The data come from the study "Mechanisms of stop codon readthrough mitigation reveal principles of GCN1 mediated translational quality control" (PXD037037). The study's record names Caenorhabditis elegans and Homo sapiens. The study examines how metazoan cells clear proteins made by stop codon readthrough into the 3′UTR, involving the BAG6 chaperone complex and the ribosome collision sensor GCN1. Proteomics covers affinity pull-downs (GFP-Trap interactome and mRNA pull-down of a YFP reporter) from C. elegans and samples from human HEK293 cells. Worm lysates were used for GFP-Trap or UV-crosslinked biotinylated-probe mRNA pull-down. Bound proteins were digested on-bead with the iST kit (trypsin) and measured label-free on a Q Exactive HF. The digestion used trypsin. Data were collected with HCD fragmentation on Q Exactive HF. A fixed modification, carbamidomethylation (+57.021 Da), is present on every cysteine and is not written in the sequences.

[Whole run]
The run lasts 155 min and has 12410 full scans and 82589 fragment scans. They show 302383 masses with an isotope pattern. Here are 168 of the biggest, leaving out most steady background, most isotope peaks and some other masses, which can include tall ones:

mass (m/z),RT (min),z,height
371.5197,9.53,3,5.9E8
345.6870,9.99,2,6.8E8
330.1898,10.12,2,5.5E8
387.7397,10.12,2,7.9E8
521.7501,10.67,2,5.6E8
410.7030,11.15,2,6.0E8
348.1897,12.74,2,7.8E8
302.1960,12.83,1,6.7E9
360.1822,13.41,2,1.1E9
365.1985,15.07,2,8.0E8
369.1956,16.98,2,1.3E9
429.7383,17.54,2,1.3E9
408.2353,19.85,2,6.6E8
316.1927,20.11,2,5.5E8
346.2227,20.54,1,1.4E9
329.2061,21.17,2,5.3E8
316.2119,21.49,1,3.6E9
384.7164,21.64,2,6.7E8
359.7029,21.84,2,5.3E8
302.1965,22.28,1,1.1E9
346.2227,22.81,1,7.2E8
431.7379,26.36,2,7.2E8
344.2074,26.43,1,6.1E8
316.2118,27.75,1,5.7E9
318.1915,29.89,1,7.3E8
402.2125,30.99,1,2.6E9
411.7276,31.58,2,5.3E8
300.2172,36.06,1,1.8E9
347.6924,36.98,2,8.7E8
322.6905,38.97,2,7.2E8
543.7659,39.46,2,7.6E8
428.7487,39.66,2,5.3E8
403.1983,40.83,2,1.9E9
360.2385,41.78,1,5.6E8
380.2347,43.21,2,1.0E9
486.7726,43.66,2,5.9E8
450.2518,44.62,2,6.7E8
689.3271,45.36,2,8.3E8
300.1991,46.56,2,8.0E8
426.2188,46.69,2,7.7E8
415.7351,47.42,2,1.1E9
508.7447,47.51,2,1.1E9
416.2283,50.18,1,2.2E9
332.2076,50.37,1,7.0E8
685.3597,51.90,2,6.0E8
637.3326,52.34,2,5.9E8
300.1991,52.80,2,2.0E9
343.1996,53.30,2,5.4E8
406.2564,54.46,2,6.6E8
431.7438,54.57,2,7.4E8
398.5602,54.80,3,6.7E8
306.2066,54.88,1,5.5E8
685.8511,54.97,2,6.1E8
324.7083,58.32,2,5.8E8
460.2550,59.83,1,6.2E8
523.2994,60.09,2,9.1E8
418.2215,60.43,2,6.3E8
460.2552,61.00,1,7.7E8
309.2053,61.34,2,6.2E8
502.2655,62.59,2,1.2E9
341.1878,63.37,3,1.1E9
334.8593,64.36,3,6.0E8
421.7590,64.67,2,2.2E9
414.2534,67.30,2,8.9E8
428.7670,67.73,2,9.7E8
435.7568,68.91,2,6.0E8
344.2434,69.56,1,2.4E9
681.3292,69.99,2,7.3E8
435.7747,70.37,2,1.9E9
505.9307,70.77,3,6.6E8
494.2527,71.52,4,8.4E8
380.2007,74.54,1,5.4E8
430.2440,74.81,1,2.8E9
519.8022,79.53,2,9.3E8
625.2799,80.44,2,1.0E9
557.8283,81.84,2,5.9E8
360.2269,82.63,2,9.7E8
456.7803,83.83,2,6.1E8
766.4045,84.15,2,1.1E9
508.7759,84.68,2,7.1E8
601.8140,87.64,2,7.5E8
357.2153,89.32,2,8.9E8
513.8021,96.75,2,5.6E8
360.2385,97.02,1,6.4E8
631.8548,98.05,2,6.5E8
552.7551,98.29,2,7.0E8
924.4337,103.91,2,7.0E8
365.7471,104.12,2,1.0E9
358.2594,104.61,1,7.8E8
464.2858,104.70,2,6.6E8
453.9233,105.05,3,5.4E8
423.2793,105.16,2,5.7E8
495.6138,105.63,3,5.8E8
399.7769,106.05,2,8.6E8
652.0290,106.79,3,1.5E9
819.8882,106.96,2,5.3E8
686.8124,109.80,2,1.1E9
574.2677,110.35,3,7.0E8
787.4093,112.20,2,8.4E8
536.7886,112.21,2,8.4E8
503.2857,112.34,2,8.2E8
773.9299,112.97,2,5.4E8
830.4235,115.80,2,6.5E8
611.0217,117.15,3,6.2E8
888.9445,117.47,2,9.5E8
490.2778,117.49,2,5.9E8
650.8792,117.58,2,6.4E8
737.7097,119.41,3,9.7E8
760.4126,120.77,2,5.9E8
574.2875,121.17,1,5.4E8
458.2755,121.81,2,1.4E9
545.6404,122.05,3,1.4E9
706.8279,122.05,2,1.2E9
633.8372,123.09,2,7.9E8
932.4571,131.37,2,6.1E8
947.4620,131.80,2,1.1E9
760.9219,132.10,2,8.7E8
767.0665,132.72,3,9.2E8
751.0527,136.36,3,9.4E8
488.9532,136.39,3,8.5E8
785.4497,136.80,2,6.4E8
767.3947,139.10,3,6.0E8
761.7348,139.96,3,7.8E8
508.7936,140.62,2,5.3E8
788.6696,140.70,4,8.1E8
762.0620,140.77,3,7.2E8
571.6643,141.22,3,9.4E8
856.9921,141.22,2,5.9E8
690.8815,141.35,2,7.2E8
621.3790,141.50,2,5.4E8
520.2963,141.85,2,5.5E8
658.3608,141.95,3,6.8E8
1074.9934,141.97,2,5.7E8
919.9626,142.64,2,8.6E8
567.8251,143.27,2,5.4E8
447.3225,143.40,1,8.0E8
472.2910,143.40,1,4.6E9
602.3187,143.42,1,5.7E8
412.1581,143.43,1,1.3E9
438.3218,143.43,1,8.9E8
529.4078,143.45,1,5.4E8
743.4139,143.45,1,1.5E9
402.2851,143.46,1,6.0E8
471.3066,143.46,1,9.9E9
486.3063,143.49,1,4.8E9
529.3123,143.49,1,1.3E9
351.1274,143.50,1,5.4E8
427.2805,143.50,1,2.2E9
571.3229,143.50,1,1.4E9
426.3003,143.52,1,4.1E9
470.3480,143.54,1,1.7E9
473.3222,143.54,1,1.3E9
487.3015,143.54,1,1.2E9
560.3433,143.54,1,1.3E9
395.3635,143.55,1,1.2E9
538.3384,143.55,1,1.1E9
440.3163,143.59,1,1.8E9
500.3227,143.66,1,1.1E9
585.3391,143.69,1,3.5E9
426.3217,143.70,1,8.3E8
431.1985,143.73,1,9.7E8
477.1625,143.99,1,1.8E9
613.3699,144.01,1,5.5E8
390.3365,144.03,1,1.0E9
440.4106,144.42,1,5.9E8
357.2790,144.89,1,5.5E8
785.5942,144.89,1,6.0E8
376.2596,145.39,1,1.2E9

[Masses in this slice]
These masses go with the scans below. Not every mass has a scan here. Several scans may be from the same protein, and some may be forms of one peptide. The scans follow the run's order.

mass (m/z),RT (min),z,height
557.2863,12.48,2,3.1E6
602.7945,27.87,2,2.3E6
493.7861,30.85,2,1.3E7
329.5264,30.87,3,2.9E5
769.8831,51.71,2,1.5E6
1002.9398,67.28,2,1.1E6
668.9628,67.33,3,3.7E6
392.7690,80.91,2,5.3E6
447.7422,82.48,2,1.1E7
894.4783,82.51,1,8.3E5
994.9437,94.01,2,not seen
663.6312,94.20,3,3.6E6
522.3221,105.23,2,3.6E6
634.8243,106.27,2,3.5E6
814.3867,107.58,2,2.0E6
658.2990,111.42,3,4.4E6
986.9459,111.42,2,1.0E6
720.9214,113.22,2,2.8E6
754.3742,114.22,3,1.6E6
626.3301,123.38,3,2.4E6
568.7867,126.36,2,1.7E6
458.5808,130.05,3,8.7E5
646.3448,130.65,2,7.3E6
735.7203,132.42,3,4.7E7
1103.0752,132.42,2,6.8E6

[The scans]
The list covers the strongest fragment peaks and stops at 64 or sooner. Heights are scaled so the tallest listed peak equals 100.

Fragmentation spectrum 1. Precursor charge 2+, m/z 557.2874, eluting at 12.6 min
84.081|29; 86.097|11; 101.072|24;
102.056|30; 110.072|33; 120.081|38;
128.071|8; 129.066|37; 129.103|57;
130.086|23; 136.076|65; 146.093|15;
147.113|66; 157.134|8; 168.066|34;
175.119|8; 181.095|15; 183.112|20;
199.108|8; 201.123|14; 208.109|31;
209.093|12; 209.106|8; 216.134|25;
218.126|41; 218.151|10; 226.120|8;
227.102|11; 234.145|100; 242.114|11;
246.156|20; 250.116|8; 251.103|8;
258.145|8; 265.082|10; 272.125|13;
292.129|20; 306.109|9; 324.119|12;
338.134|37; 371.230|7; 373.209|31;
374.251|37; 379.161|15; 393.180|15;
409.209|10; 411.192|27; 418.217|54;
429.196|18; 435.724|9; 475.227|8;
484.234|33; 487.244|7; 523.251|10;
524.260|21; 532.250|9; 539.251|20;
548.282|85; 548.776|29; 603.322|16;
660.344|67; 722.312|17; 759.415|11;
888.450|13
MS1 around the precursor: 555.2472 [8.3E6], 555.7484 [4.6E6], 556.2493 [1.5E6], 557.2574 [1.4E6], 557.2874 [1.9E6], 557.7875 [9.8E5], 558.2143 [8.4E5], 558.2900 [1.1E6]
Identified fragments: 147.113: y1 +K, 374.251: y3 +AR, 603.322: y6 +GGD, 660.344: y7 +G, 759.415: y8 +V, 888.450: y9 +E, 226.120: b2 +QP, 484.234: b10 2+, 129.103: y1-H2O, 130.086: y1-NH3, 435.724: y9-H2O 2+, 208.109: b2-H2O, 209.093: b2-NH3, 338.134: b3-NH3, 722.312: b8-H2O, 475.227: b10-H2O 2+, 101.072: a1, 548.282: parent-H2O 2+, 548.776: parent-NH3 2+, 84.081: K-NH3 immonium, 102.056: E immonium
Sequences that fit:
- QPEVGGGDARK - firm, 99%
Source protein: Spliceosome RNA helicase DDX39B homolog (hel-1, Q18212)

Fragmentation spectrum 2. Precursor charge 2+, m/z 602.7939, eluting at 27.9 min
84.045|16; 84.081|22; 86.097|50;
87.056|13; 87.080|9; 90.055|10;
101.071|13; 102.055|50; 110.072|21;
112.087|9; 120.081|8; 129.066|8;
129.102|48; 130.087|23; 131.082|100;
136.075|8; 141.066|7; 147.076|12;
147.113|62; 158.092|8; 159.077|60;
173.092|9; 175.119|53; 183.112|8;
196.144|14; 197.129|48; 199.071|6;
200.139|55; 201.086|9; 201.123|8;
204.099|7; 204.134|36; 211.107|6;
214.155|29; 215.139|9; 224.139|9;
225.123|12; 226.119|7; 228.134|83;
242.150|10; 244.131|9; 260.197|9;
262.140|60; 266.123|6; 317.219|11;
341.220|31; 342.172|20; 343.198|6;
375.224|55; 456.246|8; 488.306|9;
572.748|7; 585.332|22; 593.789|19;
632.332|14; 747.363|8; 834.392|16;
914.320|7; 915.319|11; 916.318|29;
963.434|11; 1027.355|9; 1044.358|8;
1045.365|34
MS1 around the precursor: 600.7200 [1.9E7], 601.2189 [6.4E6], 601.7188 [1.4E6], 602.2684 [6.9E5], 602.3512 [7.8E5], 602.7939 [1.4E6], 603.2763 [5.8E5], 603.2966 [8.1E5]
Identified fragments: 147.113: y1 +K, 204.134: y2 +G, 317.219: y3 +L, 632.332: y6 +NSN, 747.363: y7 +D, 834.392: y8 +S, 963.434: y9 +E, 242.150: b2 +QL, 129.102: y1-H2O, 130.087: y1-NH3, 224.139: b2-H2O, 225.123: b2-NH3, 101.071: a1, 214.155: a2, 343.198: a3, 593.789: parent-H2O 2+, 84.045: E-H2O immonium, 84.081: K-NH3 immonium, 86.097: L/I immonium, 87.056: N immonium, 102.055: E immonium
Sequences that fit:
- QLESDNSNLGK - firm, 99%
Source protein: Transducer of Cdc42-dependent actin assembly protein 1 homolog (toca-1, Q19253)

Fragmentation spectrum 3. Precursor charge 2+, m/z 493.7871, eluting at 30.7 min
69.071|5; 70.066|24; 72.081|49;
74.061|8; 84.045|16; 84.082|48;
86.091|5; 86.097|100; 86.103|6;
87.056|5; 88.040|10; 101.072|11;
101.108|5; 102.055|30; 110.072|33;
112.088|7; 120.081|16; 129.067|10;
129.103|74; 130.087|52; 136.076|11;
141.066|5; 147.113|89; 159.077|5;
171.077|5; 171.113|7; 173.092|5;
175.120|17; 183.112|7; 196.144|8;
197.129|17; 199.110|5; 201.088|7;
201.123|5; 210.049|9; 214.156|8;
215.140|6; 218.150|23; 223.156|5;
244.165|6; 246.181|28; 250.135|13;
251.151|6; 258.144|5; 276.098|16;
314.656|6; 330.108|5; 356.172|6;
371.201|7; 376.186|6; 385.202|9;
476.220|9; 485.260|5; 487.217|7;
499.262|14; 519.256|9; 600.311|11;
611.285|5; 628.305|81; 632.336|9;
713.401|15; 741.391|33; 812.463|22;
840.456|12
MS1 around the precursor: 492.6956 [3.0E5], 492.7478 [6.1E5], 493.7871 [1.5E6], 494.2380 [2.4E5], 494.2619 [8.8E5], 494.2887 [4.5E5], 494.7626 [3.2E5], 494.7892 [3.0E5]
Identified fragments: 147.113: y1 +K, 246.181: y2 +V, 371.201: b3 +RDV, 499.262: b4 +Q, 250.135: b4 2+, 628.305: b5 +E, 314.656: b5 2+, 741.391: b6 +I, 840.456: b7 +V, 129.103: y1-H2O, 130.087: y1-NH3, 611.285: b5-NH3, 600.311: a5, 812.463: a7, 72.081: V immonium, 84.045: E-H2O immonium, 84.082: K-NH3 immonium, 86.097: L/I immonium, 88.040: D immonium, 101.072: Q immonium, 101.108: K immonium, 102.055: E immonium, 112.088: R-NH3 immonium
Sequences that fit:
- RDVQEIVK - good, 95%
Source protein: Spliceosome RNA helicase DDX39B homolog (hel-1, Q18212)

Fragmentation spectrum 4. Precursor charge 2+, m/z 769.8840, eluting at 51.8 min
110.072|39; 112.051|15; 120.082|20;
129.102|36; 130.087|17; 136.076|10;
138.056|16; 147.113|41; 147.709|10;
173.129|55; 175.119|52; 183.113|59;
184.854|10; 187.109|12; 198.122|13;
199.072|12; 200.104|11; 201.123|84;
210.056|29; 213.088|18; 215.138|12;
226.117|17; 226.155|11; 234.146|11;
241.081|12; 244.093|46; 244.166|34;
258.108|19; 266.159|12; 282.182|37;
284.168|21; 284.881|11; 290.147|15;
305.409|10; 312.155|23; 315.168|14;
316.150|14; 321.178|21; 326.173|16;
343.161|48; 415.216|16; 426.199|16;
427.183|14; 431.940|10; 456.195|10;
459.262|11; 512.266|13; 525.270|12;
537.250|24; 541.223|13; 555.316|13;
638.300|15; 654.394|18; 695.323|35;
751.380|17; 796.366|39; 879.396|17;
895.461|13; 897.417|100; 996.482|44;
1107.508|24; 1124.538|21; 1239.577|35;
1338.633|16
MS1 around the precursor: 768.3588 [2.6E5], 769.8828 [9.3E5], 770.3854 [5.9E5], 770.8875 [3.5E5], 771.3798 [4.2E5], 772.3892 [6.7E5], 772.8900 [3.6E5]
Identified fragments: 147.113: y1 +K, 234.146: y2 +S, 321.178: y3 +S, 537.250: y5 +TD, 638.300: y6 +T, 695.323: y7 +G, 796.366: y8 +T, 897.417: y9 +T, 996.482: y10 +V, 1124.538: y11 +Q, 1239.577: y12 +D, 1338.633: y13 +V, 201.123: b2 +VT, 415.216: b4 +VD, 129.102: y1-H2O, 130.087: y1-NH3, 879.396: y9-H2O, 1107.508: y11-NH3, 183.113: b2-H2O, 282.182: b3-H2O, 525.270: b5-H2O, 173.129: a2, 244.093: internal DQ, 316.150: internal TVD, 343.161: internal VDQ
Sequences that fit:
- VTVDQVTTGTTDSSK - firm, 99%
Source protein: Globin domain-containing protein (glb-17, D0VWM4)

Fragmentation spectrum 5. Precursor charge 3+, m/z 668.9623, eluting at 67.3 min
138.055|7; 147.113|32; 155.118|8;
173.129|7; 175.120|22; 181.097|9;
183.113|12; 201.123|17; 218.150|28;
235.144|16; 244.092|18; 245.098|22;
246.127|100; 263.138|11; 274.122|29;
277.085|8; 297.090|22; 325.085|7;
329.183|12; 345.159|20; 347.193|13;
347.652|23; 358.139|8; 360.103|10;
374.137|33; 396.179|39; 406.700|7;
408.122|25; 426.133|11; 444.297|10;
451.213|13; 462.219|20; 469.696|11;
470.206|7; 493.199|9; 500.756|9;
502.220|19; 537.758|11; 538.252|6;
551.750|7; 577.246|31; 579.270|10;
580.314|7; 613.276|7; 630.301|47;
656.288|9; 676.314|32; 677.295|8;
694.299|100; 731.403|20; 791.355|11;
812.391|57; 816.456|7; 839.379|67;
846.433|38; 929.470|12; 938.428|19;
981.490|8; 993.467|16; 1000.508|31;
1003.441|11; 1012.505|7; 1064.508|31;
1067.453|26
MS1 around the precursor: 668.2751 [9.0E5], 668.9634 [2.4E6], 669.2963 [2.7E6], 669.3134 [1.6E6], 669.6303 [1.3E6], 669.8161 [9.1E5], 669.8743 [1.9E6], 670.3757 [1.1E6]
Identified fragments: 147.113: y1 +K, 218.150: y2 +A, 347.193: y3 +E, 462.219: y4 +D, 577.246: y5 +D, 676.314: y6 +V, 839.379: y7 +Y, 656.288: y11 2+, 451.213: b3 +RFM(+15.99), 579.270: b4 +Q, 694.299: b5 +D, 347.652: b5 2+, 791.355: b6 +P, 396.179: b6 2+, 469.696: b7 2+ +M(+15.99), 201.123: y2-NH3, 329.183: y3-H2O, 630.301: b5-CH4SO, 360.103: internal DDE, 374.137: internal PM(+15.99)E
Sequences that fit:
- RFM(+15.99)QDPM(+15.99)EVYVDDEAK - firm, 99%
Source protein: Spliceosome RNA helicase DDX39B homolog (hel-1, Q18212)
Probably co-isolated: CIAM(+15.99)DGTEGLVR (2+, m/z 669.31): 175.120: y1, 274.122: b2, 345.159: b3, 731.403: y7, 846.433: y8, 993.467: y9, 1064.508: y10

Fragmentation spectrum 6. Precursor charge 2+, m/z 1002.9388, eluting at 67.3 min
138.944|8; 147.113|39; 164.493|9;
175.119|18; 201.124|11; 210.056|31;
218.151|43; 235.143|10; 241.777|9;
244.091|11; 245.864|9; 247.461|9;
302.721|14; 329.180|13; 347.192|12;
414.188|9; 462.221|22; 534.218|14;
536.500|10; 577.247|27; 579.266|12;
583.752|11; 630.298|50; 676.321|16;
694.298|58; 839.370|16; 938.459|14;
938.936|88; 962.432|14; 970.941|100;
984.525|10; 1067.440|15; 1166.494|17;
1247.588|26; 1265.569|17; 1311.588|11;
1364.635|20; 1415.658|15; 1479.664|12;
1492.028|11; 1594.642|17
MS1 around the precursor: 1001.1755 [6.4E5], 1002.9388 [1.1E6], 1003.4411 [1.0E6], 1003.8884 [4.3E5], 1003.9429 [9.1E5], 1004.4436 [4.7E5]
The same neutral mass as scan 5, in a different charge state and at about the same time. Recurring here: scan 5's b5, y1, y2, y3, y4, y5, y6 and y7.
Identified fragments: 147.113: y1 +K, 218.151: y2 +A, 347.192: y3 +E, 462.221: y4 +D, 577.247: y5 +D, 676.321: y6 +V, 839.370: y7 +Y, 938.459: y8 +V, 1311.588: y11 +PM(+15.99)E, 579.266: b4, 694.298: b5 +D, 1067.440: b8 +PM(+15.99)E, 534.218: b8 2+, 1166.494: b9 +V, 583.752: b9 2+, 201.124: y2-NH3, 329.180: y3-H2O, 1247.588: y11-CH4SO, 630.298: b5-CH4SO, 1265.569: b10-CH4SO, 1364.635: b11-CH4SO, 1479.664: b12-CH4SO, 970.941: parent-CH4SO 2+, 244.091: internal QD
Sequences that fit:
- RFM(+15.99)QDPM(+15.99)EVYVDDEAK - firm, 99%
Source protein: Spliceosome RNA helicase DDX39B homolog (hel-1, Q18212)

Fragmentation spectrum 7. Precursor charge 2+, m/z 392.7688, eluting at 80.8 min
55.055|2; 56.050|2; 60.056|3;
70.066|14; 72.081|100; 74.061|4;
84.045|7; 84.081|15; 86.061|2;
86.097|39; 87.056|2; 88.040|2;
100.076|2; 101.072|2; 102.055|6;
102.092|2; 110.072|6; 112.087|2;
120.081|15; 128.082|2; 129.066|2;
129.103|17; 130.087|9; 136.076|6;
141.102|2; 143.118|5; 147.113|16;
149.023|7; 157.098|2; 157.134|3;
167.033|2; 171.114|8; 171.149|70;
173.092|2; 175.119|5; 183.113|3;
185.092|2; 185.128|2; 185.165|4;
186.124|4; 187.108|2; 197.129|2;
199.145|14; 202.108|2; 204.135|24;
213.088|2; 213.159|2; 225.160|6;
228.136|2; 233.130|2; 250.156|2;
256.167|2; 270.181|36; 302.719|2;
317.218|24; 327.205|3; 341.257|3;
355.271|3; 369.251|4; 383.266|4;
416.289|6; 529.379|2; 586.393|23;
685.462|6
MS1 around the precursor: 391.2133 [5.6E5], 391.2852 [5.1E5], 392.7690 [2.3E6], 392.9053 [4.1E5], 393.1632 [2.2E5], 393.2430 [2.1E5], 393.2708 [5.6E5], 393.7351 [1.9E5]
Identified fragments: 147.113: y1 +K, 204.135: y2 +G, 317.218: y3 +I, 416.289: y4 +V, 586.393: y6 +GL, 685.462: y7 +V, 199.145: b2 +VV, 256.167: b3 +G, 369.251: b4 +L, 129.103: y1-H2O, 130.087: y1-NH3, 186.124: y2-H2O, 187.108: y2-NH3, 171.149: a2, 341.257: a4, 143.118: internal GL-CO, 157.098: internal VG, 171.114: internal GL, 185.165: internal LV-CO, 213.159: internal LV, 270.181: internal VGL, 383.266: internal GLVI, 72.081: V immonium, 84.081: K-NH3 immonium, 86.097: L/I immonium
Sequences that fit:
- VVGLVIGK - firm, 99%
Source protein: K Homology domain-containing protein (fubl-2, Q23487)

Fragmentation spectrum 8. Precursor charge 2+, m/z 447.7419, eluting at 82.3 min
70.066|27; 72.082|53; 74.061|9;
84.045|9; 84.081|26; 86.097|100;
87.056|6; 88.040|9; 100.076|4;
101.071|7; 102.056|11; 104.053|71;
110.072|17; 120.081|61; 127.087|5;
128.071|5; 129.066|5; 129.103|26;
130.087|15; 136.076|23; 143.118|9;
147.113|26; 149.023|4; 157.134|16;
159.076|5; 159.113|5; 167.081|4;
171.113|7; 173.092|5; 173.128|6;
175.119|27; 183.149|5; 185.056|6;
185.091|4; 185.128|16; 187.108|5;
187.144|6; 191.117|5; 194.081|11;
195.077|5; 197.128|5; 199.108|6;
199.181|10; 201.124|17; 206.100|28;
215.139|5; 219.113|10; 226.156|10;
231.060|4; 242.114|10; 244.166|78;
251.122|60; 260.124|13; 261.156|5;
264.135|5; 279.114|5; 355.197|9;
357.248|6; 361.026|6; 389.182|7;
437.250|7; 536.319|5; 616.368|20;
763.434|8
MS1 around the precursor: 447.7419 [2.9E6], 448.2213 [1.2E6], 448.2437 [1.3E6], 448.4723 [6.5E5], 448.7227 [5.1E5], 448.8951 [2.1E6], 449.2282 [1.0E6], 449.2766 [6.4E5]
Identified fragments: 147.113: y1 +K, 244.166: y2 +P, 357.248: y3 +L, 616.368: y6 +SAT, 763.434: y7 +F, 279.114: b2 +MF, 129.103: y1-H2O, 130.087: y1-NH3, 226.156: y2-H2O, 251.122: a2, 159.076: internal SA, 173.092: internal AT, 187.144: internal TL-CO, 197.128: internal TL-H2O, 215.139: internal TL, 242.114: internal SAT-H2O, 260.124: internal SAT, 70.066: P immonium, 74.061: T immonium, 84.081: K-NH3 immonium, 86.097: L/I immonium, 104.053: M immonium, 120.081: F immonium
Sequences that fit:
- MFSATLPK - firm, 98%
Source protein: Spliceosome RNA helicase DDX39B homolog (hel-1, Q18212)

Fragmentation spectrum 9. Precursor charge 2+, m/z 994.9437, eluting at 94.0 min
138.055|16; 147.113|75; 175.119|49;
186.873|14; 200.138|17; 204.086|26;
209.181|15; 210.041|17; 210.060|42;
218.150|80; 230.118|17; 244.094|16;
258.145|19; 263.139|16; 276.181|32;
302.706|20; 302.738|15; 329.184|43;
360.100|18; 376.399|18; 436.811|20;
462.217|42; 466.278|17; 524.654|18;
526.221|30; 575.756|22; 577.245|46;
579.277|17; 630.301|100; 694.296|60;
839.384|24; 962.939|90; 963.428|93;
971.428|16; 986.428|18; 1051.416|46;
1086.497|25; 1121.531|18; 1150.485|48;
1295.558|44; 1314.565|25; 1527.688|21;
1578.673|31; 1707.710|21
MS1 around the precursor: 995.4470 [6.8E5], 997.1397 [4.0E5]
Against scan 6, the neutral mass is about 15.99 Da lighter. Recurring here: that scan's b4, b5, y1, y2, y4, y5 and y7. Shifted by that mass, divided by the ion's charge: scan 6's b8 2+ to 526.221, b9 to 1150.485, b9 2+ to 575.756.
Identified fragments: 147.113: y1 +K, 218.150: y2 +A, 462.217: y4 +DE, 577.245: y5 +D, 839.384: y7 +YV, 1295.558: y11, 579.277: b4, 694.296: b5 +D, 1051.416: b8 +PME, 526.221: b8 2+, 1150.485: b9 +V, 575.756: b9 2+, 1527.688: b12 +YVD, 200.138: y2-H2O, 329.184: y3-H2O, 630.301: b5-CH4SO, 1086.497: b9-CH4SO, 276.181: a2, 962.939: parent-CH4SO 2+, 986.428: parent-NH3 2+, 244.094: internal QD, 263.139: internal VY
Sequences that fit:
- RFM(+15.99)QDPMEVYVDDEAK - firm, 99%
Source protein: Spliceosome RNA helicase DDX39B homolog (hel-1, Q18212)

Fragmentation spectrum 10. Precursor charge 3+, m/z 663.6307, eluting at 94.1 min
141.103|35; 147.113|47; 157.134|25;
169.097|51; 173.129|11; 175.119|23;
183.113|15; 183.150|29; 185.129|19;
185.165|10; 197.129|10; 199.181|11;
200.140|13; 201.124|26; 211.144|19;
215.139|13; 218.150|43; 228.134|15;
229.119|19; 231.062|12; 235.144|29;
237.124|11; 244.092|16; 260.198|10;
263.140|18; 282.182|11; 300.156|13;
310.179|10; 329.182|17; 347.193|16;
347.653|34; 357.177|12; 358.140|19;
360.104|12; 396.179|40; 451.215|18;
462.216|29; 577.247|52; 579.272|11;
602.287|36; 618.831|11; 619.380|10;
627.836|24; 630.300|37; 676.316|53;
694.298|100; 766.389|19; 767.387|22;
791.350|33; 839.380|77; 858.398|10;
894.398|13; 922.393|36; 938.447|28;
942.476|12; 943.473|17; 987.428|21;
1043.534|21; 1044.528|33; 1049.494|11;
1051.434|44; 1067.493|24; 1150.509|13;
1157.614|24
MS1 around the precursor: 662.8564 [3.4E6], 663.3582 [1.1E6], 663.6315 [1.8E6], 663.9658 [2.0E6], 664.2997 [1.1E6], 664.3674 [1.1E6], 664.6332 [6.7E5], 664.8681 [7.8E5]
The same neutral mass as scan 9, at another charge and at about the same time. Shared peaks include scan 9's b5, b8, b9, y1, y2, y4, y5 and y7.
Identified fragments: 147.113: y1 +K, 218.150: y2 +A, 347.193: y3 +E, 462.216: y4 +D, 577.247: y5 +D, 676.316: y6 +V, 839.380: y7 +Y, 938.447: y8 +V, 1067.493: y9 +E, 451.215: b3 +RFM(+15.99), 579.272: b4 +Q, 694.298: b5 +D, 347.653: b5 2+, 791.350: b6 +P, 396.179: b6 2+, 922.393: b7 +M, 1051.434: b8 +E, 1150.509: b9 +V, 200.140: y2-H2O, 201.124: y2-NH3, 329.182: y3-H2O, 630.300: b5-CH4SO, 858.398: b7-CH4SO, 894.398: a7, 229.119: internal EV, 231.062: internal DD, 235.144: internal VY-CO, 244.092: internal QD, 263.140: internal VY, 360.104: internal DDE
Sequences that fit:
- RFM(+15.99)QDPMEVYVDDEAK - firm, 99%
Source protein: Spliceosome RNA helicase DDX39B homolog (hel-1, Q18212)

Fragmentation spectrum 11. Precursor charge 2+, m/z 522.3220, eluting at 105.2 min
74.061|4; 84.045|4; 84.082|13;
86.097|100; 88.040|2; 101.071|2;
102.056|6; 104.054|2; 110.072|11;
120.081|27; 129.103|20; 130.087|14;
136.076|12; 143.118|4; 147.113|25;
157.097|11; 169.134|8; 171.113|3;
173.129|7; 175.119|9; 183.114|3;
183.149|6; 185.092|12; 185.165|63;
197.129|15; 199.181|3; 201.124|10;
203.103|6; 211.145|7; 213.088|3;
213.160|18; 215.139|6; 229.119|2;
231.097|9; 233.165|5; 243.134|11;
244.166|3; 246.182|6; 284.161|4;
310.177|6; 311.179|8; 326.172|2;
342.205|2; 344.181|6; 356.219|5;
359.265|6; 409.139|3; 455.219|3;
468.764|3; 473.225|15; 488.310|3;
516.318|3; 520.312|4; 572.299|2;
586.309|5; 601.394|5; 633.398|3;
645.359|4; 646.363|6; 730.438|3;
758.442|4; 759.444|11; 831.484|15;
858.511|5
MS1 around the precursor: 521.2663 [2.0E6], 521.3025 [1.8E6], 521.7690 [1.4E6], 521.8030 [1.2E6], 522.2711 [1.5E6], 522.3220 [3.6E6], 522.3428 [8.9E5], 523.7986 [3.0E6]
Identified fragments: 147.113: y1 +K, 246.182: y2 +V, 359.265: y3 +I, 488.310: y4 +E, 601.394: y5 +L, 730.438: y6 +E, 831.484: y7 +T, 213.160: b2 +LV, 129.103: y1-H2O, 130.087: y1-NH3, 185.165: a2, 173.129: internal VT-CO, 183.114: internal VT-H2O, 201.124: internal VT, 203.103: internal TE-CO, 213.088: internal TE-H2O, 215.139: internal EL-CO, 231.097: internal TE, 243.134: internal EL, 326.172: internal TEL-H2O, 342.205: internal EIV, 344.181: internal TEL, 356.219: internal LEI, 473.225: internal TELE, 74.061: T immonium, 84.045: E-H2O immonium, 84.082: K-NH3 immonium, 86.097: L/I immonium, 102.056: E immonium
Sequences that fit:
- LVTELEIVK - firm, 99%
Source protein: Trafficking protein particle complex subunit 6B (trpp-6, Q9XU81)

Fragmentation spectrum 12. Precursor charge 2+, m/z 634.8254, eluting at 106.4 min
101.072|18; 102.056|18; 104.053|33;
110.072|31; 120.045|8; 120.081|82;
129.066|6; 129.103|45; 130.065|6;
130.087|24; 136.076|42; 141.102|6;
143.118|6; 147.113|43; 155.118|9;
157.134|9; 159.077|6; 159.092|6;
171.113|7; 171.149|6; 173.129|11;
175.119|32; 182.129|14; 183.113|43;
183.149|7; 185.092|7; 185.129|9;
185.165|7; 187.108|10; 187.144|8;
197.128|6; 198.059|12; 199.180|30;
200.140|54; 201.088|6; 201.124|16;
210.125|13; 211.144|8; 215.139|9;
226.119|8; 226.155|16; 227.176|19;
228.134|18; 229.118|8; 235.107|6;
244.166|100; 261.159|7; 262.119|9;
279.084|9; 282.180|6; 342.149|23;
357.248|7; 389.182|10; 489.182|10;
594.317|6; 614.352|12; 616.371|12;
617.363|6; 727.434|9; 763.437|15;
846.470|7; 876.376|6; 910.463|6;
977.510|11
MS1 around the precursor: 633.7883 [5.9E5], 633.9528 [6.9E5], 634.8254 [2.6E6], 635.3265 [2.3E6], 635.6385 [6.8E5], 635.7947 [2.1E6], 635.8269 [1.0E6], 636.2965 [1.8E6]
Relative to scan 8, the neutral mass is about 374.17 Da heavier. Recurring here: scan 8's y1, y2, y3, y6 and y7.
Identified fragments: 147.113: y1 +K, 244.166: y2 +P, 357.248: y3 +L, 616.371: y6 +SAT, 763.437: y7 +F, 910.463: y8 +M(+15.99), 228.134: b2 +QV, 129.103: y1-H2O, 130.087: y1-NH3, 226.155: y2-H2O, 846.470: y8-CH4SO, 977.510: y9-CH4SO, 210.125: b2-H2O, 342.149: b3-NH3, 489.182: b4-NH3, 101.072: a1, 200.140: a2, 159.077: internal SA, 183.149: internal LP-CO, 187.144: internal TL-CO, 197.128: internal TL-H2O, 211.144: internal LP, 215.139: internal TL, 235.107: internal FS, 279.084: internal MM(+15.99), 104.053: M immonium, 120.081: F immonium
Sequences that fit:
- QVMM(+15.99)FSATLPK - firm, 99%
Source protein: Spliceosome RNA helicase DDX39B homolog (hel-1, Q18212)

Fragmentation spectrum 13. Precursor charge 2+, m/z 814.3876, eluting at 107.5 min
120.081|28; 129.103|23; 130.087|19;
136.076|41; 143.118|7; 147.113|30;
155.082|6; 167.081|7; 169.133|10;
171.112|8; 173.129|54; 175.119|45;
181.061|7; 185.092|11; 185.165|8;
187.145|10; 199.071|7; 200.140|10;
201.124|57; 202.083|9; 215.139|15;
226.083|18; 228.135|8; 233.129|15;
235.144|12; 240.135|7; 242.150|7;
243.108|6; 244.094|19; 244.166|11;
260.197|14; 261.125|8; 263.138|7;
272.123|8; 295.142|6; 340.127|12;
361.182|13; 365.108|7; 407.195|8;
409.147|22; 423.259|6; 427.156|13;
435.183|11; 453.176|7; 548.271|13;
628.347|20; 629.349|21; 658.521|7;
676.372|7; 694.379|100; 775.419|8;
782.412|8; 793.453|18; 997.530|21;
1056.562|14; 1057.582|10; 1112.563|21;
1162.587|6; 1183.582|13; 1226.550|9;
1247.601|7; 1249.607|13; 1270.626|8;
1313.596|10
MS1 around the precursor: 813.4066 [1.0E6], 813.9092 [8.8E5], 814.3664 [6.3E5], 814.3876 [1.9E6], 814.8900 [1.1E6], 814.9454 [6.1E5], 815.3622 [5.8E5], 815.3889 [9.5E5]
Identified fragments: 147.113: y1 +K, 260.197: y2 +L, 423.259: y3 +Y, 694.379: y6 +PSS, 793.453: y7 +V, 997.530: y9 +GF, 1112.563: y10 +D, 1183.582: y11 +A, 1270.626: y12 +S, 244.094: b2 +EN, 129.103: y1-H2O, 130.087: y1-NH3, 676.372: y6-H2O, 548.271: y10-NH3 2+, 226.083: b2-H2O, 340.127: b3-H2O, 427.156: b4-H2O, 167.081: internal PS-H2O, 185.092: internal PS, 202.083: internal NS, 272.123: internal PSS, 120.081: F immonium, 136.076: Y immonium
Sequences that fit:
- ENNSADGFVPSSYLK - firm, 99%
Source protein: Transducer of Cdc42-dependent actin assembly protein 1 homolog (toca-1, Q19253)

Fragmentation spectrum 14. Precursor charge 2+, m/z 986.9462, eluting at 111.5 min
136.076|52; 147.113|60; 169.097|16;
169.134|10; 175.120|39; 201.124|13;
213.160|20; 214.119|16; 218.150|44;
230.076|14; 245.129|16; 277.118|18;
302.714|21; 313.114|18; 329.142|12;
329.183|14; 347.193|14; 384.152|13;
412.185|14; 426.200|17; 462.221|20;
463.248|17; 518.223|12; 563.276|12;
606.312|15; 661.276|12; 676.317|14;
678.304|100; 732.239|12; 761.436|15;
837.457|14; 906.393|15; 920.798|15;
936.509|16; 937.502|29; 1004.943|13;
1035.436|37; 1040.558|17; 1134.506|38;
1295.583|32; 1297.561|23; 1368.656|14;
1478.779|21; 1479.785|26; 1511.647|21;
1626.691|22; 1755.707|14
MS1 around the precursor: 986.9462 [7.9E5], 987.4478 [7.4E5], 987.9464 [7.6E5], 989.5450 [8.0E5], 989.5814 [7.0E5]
Compared with scan 10, the neutral mass is about 15.99 Da lighter. The peaks in common include scan 10's y1, y2, y3, y4 and y6. Moved by the same mass: that scan's b4 to 563.276, b5 to 678.304, b7 to 906.393, b8 to 1035.436, b9 to 1134.506.
Identified fragments: 147.113: y1 +K, 218.150: y2 +A, 347.193: y3 +E, 462.221: y4 +D, 676.317: y6 +VD, 1295.583: y11, 563.276: b4, 678.304: b5 +D, 906.393: b7 +PM, 1035.436: b8 +E, 518.223: b8 2+, 1134.506: b9 +V, 1297.561: b10 +Y, 1511.647: b12 +VD, 1626.691: b13 +D, 201.124: y2-NH3, 329.183: y3-H2O, 661.276: b5-NH3, 136.076: Y immonium
Sequences that fit:
- RFMQDPMEVYVDDEAK - firm, 99%
Source protein: Spliceosome RNA helicase DDX39B homolog (hel-1, Q18212)

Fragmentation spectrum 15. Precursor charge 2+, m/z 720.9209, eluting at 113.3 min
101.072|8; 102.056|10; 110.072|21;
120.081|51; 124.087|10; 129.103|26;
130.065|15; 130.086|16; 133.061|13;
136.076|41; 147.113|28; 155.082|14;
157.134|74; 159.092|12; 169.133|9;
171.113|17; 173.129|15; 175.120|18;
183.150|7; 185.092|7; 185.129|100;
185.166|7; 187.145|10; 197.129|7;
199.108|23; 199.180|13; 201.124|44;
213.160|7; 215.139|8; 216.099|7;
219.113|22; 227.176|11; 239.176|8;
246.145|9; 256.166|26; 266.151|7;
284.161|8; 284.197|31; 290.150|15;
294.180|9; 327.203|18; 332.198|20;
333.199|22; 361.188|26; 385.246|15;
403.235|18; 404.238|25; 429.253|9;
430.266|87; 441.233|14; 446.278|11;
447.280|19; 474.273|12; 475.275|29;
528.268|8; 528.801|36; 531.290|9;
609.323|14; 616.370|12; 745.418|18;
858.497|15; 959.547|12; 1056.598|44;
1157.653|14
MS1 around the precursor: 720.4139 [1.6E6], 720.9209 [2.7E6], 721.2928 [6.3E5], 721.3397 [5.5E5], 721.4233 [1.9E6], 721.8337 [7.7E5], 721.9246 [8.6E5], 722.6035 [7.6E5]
Identified fragments: 147.113: y1 +K, 430.266: y4 +PSV, 616.370: y6 +SV, 745.418: y7 +E, 858.497: y8 +I, 959.547: y9 +T, 1056.598: y10 +P, 528.801: y10 2+, 1157.653: y11 +T, 185.129: b2 +AI, 284.197: b3 +V, 385.246: b4 +T, 129.103: y1-H2O, 130.086: y1-NH3, 157.134: a2, 266.151: internal SVP-H2O, 284.161: internal SVP, 441.233: internal PTIE, 528.268: internal PTIES, 102.056: E immonium
Sequences that fit:
- AIVTPTIESVPSVK - firm, 99%
Source protein: Trafficking protein particle complex subunit 6B (trpp-6, Q9XU81)

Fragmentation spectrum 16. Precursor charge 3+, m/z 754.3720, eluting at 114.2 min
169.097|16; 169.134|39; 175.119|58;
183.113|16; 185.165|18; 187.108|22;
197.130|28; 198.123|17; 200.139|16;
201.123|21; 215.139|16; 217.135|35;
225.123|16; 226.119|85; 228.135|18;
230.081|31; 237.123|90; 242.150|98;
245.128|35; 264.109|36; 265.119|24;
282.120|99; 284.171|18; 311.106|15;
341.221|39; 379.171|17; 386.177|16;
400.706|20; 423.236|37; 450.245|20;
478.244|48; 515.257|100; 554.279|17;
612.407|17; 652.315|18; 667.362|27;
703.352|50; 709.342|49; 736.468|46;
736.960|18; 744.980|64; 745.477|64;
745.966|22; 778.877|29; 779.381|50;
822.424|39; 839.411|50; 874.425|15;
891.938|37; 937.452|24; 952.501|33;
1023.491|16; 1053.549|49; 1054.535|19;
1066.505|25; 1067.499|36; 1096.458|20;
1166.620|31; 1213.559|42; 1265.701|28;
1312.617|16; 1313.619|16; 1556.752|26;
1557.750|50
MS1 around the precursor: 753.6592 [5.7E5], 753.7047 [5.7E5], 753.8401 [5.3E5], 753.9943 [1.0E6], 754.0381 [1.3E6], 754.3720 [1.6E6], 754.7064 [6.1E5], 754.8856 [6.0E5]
Identified fragments: 175.119: y1 +R, 515.257: y4 +PQD, 652.315: y5 +H, 709.342: y6 +G, 822.424: y7 +L, 937.452: y8 +D, 1066.505: y9 +E, 1213.559: y10 +F, 1312.617: y11 +V, 1556.752: y13 +PF, 778.877: y13 2+, 282.120: b3 +SGH, 379.171: b4 +P, 478.244: b5 +V, 703.352: b7 +PQ, 400.706: b8 2+ +P, 264.109: b3-H2O, 450.245: a5, 779.381: y13 2+ isotope, 1067.499: y9 isotope, 1313.619: y11 isotope, 1557.750: y13 isotope
Sequences that fit:
- SGHPVPQPFVFEDLGHPQDR as its M+2 isotope - firm, 99%
Source protein: Transducer of Cdc42-dependent actin assembly protein 1 homolog (toca-1, Q19253)

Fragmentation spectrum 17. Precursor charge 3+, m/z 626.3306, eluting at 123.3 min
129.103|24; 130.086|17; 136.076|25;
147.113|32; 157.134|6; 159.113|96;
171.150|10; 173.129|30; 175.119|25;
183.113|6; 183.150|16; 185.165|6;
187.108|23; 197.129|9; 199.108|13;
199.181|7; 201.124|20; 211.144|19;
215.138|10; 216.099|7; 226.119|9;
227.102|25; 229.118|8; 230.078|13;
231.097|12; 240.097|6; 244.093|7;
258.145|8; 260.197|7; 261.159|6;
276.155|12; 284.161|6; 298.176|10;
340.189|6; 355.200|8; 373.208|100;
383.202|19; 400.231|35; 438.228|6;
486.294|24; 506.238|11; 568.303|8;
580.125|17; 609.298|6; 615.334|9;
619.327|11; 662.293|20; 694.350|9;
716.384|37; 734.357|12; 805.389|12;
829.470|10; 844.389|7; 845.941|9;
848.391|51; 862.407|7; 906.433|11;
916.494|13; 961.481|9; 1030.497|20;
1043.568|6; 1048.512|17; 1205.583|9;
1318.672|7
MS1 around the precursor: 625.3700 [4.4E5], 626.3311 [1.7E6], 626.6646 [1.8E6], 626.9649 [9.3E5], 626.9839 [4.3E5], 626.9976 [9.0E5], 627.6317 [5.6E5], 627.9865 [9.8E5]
Identified fragments: 147.113: y1 +K, 276.155: y2 +E, 373.208: y3 +P, 486.294: y4 +L, 615.334: y5 +E, 716.384: y6 +T, 829.470: y7 +I, 916.494: y8 +S, 845.941: y14 2+, 187.108: b2 +SV, 848.391: b7, 961.481: b8 +I, 1048.512: b9 +S, 129.103: y1-H2O, 130.086: y1-NH3, 258.145: y2-H2O, 355.200: y3-H2O, 1030.497: b9-H2O, 159.113: a2, 173.129: internal IS-CO, 183.113: internal IS-H2O, 183.150: internal LP-CO, 197.129: internal IT-H2O, 199.108: internal PE-CO, 201.124: internal IS, 211.144: internal LP, 215.138: internal IT, 216.099: internal QD-CO, 227.102: internal PE, 229.118: internal DI, 231.097: internal TE, 244.093: internal QD, 340.189: internal ELP
Sequences that fit:
- SVQDRFDISITELPEK - firm, 99%
Source protein: Spliceosome RNA helicase DDX39B homolog (hel-1, Q18212)

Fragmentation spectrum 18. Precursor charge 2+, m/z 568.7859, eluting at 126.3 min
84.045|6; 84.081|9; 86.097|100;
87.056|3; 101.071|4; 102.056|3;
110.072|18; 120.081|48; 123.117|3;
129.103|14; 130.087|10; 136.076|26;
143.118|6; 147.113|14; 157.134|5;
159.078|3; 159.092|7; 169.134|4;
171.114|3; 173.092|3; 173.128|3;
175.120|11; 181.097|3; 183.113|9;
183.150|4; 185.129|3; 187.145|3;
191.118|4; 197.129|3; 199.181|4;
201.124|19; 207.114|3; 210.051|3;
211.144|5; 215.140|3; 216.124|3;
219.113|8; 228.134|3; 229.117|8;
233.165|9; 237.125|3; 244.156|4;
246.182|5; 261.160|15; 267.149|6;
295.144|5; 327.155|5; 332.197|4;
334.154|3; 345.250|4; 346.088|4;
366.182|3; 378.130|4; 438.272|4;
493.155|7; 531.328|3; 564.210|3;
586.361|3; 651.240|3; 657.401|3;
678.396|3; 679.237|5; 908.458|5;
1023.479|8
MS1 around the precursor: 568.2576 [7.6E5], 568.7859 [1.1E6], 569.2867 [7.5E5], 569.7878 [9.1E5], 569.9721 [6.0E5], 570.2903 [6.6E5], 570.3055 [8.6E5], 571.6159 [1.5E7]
Identified fragments: 147.113: y1 +K, 246.182: y2 +V, 345.250: y3 +V, 531.328: y4 +W, 678.396: y5 +F, 908.458: y7 +DD, 1023.479: y8 +D, 229.117: b2 +ID, 129.103: y1-H2O, 130.087: y1-NH3, 201.124: a2, 334.154: internal FW, 346.088: internal DDD, 378.130: internal DDF, 493.155: internal DDDF, 564.210: internal DDFW, 84.081: K-NH3 immonium, 86.097: L/I immonium, 120.081: F immonium, 159.092: W immonium
Sequences that fit:
- IDDDFWVVK - firm, 99%
Source protein: Purple acid phosphatase (CELE_F21A3.11, H2FLJ4)

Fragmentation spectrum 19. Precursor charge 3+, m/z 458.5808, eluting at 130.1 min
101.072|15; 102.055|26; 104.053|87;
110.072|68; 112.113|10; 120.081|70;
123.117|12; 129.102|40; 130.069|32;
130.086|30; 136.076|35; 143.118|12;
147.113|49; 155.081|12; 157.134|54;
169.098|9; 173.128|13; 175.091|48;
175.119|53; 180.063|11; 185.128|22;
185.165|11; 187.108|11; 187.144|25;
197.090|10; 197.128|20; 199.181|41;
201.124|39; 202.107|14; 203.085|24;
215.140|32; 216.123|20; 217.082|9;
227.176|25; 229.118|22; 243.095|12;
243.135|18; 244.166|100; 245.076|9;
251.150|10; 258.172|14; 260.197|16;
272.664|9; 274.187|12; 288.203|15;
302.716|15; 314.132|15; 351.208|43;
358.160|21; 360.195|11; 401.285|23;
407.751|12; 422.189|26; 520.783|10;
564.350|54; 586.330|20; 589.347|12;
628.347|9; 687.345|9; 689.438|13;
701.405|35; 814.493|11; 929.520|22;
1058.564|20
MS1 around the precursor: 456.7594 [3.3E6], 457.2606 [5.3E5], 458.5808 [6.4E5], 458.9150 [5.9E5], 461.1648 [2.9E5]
Identified fragments: 175.119: y1 +R, 288.203: y2 +I, 401.285: y3 +L, 564.350: y4 +Y, 701.405: y5 +H, 351.208: y5 2+, 814.493: y6 +I, 407.751: y6 2+, 929.520: y7 +D, 1058.564: y8 +E, 586.330: y9 2+ +L, 203.085: b2 +MA, 520.783: y8-H2O 2+, 175.091: a2, 358.160: internal LED, 102.055: E immonium, 104.053: M immonium, 110.072: H immonium, 136.076: Y immonium
Sequences that fit:
- MALEDIHYLIR - firm, 99%
Source protein: Transcription initiation factor TFIID subunit 13 (taf-13, Q17957)

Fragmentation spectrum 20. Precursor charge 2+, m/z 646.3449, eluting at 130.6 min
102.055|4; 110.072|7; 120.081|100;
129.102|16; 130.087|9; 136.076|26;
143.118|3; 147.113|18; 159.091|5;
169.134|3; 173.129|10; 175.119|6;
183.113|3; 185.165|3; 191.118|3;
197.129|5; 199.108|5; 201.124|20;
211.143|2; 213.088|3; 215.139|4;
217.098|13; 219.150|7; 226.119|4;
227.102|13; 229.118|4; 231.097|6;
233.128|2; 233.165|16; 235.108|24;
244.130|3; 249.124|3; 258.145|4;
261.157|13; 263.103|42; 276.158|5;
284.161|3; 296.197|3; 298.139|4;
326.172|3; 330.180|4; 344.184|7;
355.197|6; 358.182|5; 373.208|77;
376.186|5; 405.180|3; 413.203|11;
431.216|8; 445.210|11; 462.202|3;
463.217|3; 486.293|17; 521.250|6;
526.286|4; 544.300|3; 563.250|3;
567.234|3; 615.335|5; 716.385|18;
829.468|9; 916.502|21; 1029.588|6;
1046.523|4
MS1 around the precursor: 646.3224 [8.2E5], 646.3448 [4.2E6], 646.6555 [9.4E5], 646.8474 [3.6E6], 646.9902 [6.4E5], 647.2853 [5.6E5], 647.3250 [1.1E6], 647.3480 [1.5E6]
Compared with scan 17, the neutral mass is about 585.29 Da lighter. Recurring here: that scan's y1, y2, y3, y4, y5, y6, y7 and y8. Moved by the same mass: that scan's b7 to 263.103 (b2 here), b8 to 376.186 (b3 here), b9 to 463.217 (b4 here).
Identified fragments: 147.113: y1 +K, 276.158: y2 +E, 373.208: y3 +P, 486.293: y4 +L, 615.335: y5 +E, 716.385: y6 +T, 829.468: y7 +I, 916.502: y8 +S, 1029.588: y9 +I, 263.103: b2 +FD, 376.186: b3 +I, 463.217: b4 +S, 129.102: y1-H2O, 130.087: y1-NH3, 258.145: y2-H2O, 355.197: y3-H2O, 445.210: b4-H2O, 235.108: a2, 173.129: internal IS-CO, 183.113: internal IS-H2O, 197.129: internal IT-H2O, 199.108: internal PE-CO, 201.124: internal IS, 211.143: internal LP, 213.088: internal TE-H2O, 215.139: internal IT, 227.102: internal PE, 229.118: internal DI, 231.097: internal TE, 326.172: internal ITE-H2O, 344.184: internal ITE, 431.216: internal SITE, 102.055: E immonium, 120.081: F immonium
Sequences that fit:
- FDISITELPEK - firm, 99%
Source protein: Spliceosome RNA helicase DDX39B homolog (hel-1, Q18212)

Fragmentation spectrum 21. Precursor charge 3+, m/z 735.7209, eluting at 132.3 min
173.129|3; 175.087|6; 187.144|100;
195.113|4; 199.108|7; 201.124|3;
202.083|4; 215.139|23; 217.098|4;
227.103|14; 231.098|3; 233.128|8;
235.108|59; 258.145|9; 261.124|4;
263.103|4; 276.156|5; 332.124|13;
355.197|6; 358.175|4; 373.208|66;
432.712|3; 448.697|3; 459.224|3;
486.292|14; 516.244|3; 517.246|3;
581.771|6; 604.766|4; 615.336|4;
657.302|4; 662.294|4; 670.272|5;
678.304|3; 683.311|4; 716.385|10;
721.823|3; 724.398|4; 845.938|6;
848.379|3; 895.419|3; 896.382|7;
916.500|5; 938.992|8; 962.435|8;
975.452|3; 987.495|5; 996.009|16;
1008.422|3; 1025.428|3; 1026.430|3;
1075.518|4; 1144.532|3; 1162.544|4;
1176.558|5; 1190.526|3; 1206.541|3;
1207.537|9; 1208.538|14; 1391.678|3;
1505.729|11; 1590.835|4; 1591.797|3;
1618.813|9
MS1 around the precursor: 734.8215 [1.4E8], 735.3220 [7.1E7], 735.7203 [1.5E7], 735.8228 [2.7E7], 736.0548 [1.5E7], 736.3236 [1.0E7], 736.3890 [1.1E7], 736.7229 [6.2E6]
Against scan 17, this peptide measures about 328.17 Da heavier. The peaks in common include scan 17's y2, y3, y4, y5, y6, y8 and y14 2+. Moved by the same mass: scan 17's b7 to 1176.558 (b10 here).
Identified fragments: 276.156: y2 +EK, 373.208: y3 +P, 486.292: y4 +L, 615.336: y5 +E, 716.385: y6 +T, 916.500: y8 +SI, 724.398: y12 2+, 845.938: y14 2+ +QD, 938.992: y16 2+ +SV, 996.009: y17 2+ +N, 215.139: b2 +TL, 1176.558: b10, 258.145: y2-H2O, 355.197: y3-H2O, 987.495: y17-NH3 2+, 187.144: a2, 173.129: internal IS-CO, 199.108: internal PE-CO, 201.124: internal IS, 202.083: internal NS, 227.103: internal PE, 231.098: internal TE, 235.108: internal FD-CO, 263.103: internal FD
Sequences that fit:
- TLNSVQDRFDISITELPEK - firm, 99%
Source protein: Spliceosome RNA helicase DDX39B homolog (hel-1, Q18212)

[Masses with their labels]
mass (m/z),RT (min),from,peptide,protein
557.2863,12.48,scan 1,QPEVGGGDARK,hel-1
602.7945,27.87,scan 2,QLESDNSNLGK,toca-1
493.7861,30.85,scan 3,RDVQEIVK,hel-1
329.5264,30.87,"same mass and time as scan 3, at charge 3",RDVQEIVK,hel-1
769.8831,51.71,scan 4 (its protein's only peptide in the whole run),VTVDQVTTGTTDSSK,glb-17 (rests on one peptide)
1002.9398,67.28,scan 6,RFM(+15.99)QDPM(+15.99)EVYVDDEAK,hel-1
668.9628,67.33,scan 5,RFM(+15.99)QDPM(+15.99)EVYVDDEAK,hel-1
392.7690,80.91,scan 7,VVGLVIGK,fubl-2
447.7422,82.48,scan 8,MFSATLPK,hel-1
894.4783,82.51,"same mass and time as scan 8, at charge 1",MFSATLPK,hel-1
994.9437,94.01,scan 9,RFM(+15.99)QDPMEVYVDDEAK,hel-1
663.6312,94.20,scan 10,RFM(+15.99)QDPMEVYVDDEAK,hel-1
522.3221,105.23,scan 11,LVTELEIVK,trpp-6
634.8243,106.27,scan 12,QVMM(+15.99)FSATLPK,hel-1
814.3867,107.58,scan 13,ENNSADGFVPSSYLK,toca-1
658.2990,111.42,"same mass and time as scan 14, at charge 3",RFMQDPMEVYVDDEAK,hel-1
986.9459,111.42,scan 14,RFMQDPMEVYVDDEAK,hel-1
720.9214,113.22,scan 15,AIVTPTIESVPSVK,trpp-6
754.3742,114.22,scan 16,SGHPVPQPFVFEDLGHPQDR as its M+2 isotope,toca-1
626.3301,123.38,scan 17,SVQDRFDISITELPEK,hel-1
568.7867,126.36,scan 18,IDDDFWVVK,Purple acid phosphatase (H2FLJ4)
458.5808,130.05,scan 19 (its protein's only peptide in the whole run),MALEDIHYLIR,taf-13 (rests on one peptide)
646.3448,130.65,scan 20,FDISITELPEK,hel-1
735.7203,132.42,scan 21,TLNSVQDRFDISITELPEK,hel-1
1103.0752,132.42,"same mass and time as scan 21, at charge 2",TLNSVQDRFDISITELPEK,hel-1

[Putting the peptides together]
- Scans 1, 3, 5, 6, 8, 9, 10, 12, 14, 17, 20 and 21: 8 peptides of Spliceosome RNA helicase DDX39B homolog (hel-1, Q18212). These scans cover residues 20-30, 205-212, 219-229, 237-252 and 395-413 of its 425 residues.
- Scans 2, 13 and 16: 3 peptides of Transducer of Cdc42-dependent actin assembly protein 1 homolog (toca-1, Q19253). These scans cover residues 118-128, 277-296 and 571-585 of its 592 residues.
- Scans 11 and 15: 2 peptides of Trafficking protein particle complex subunit 6B (trpp-6, Q9XU81). These scans cover residues 85-93 and 164-177 of its 185 residues.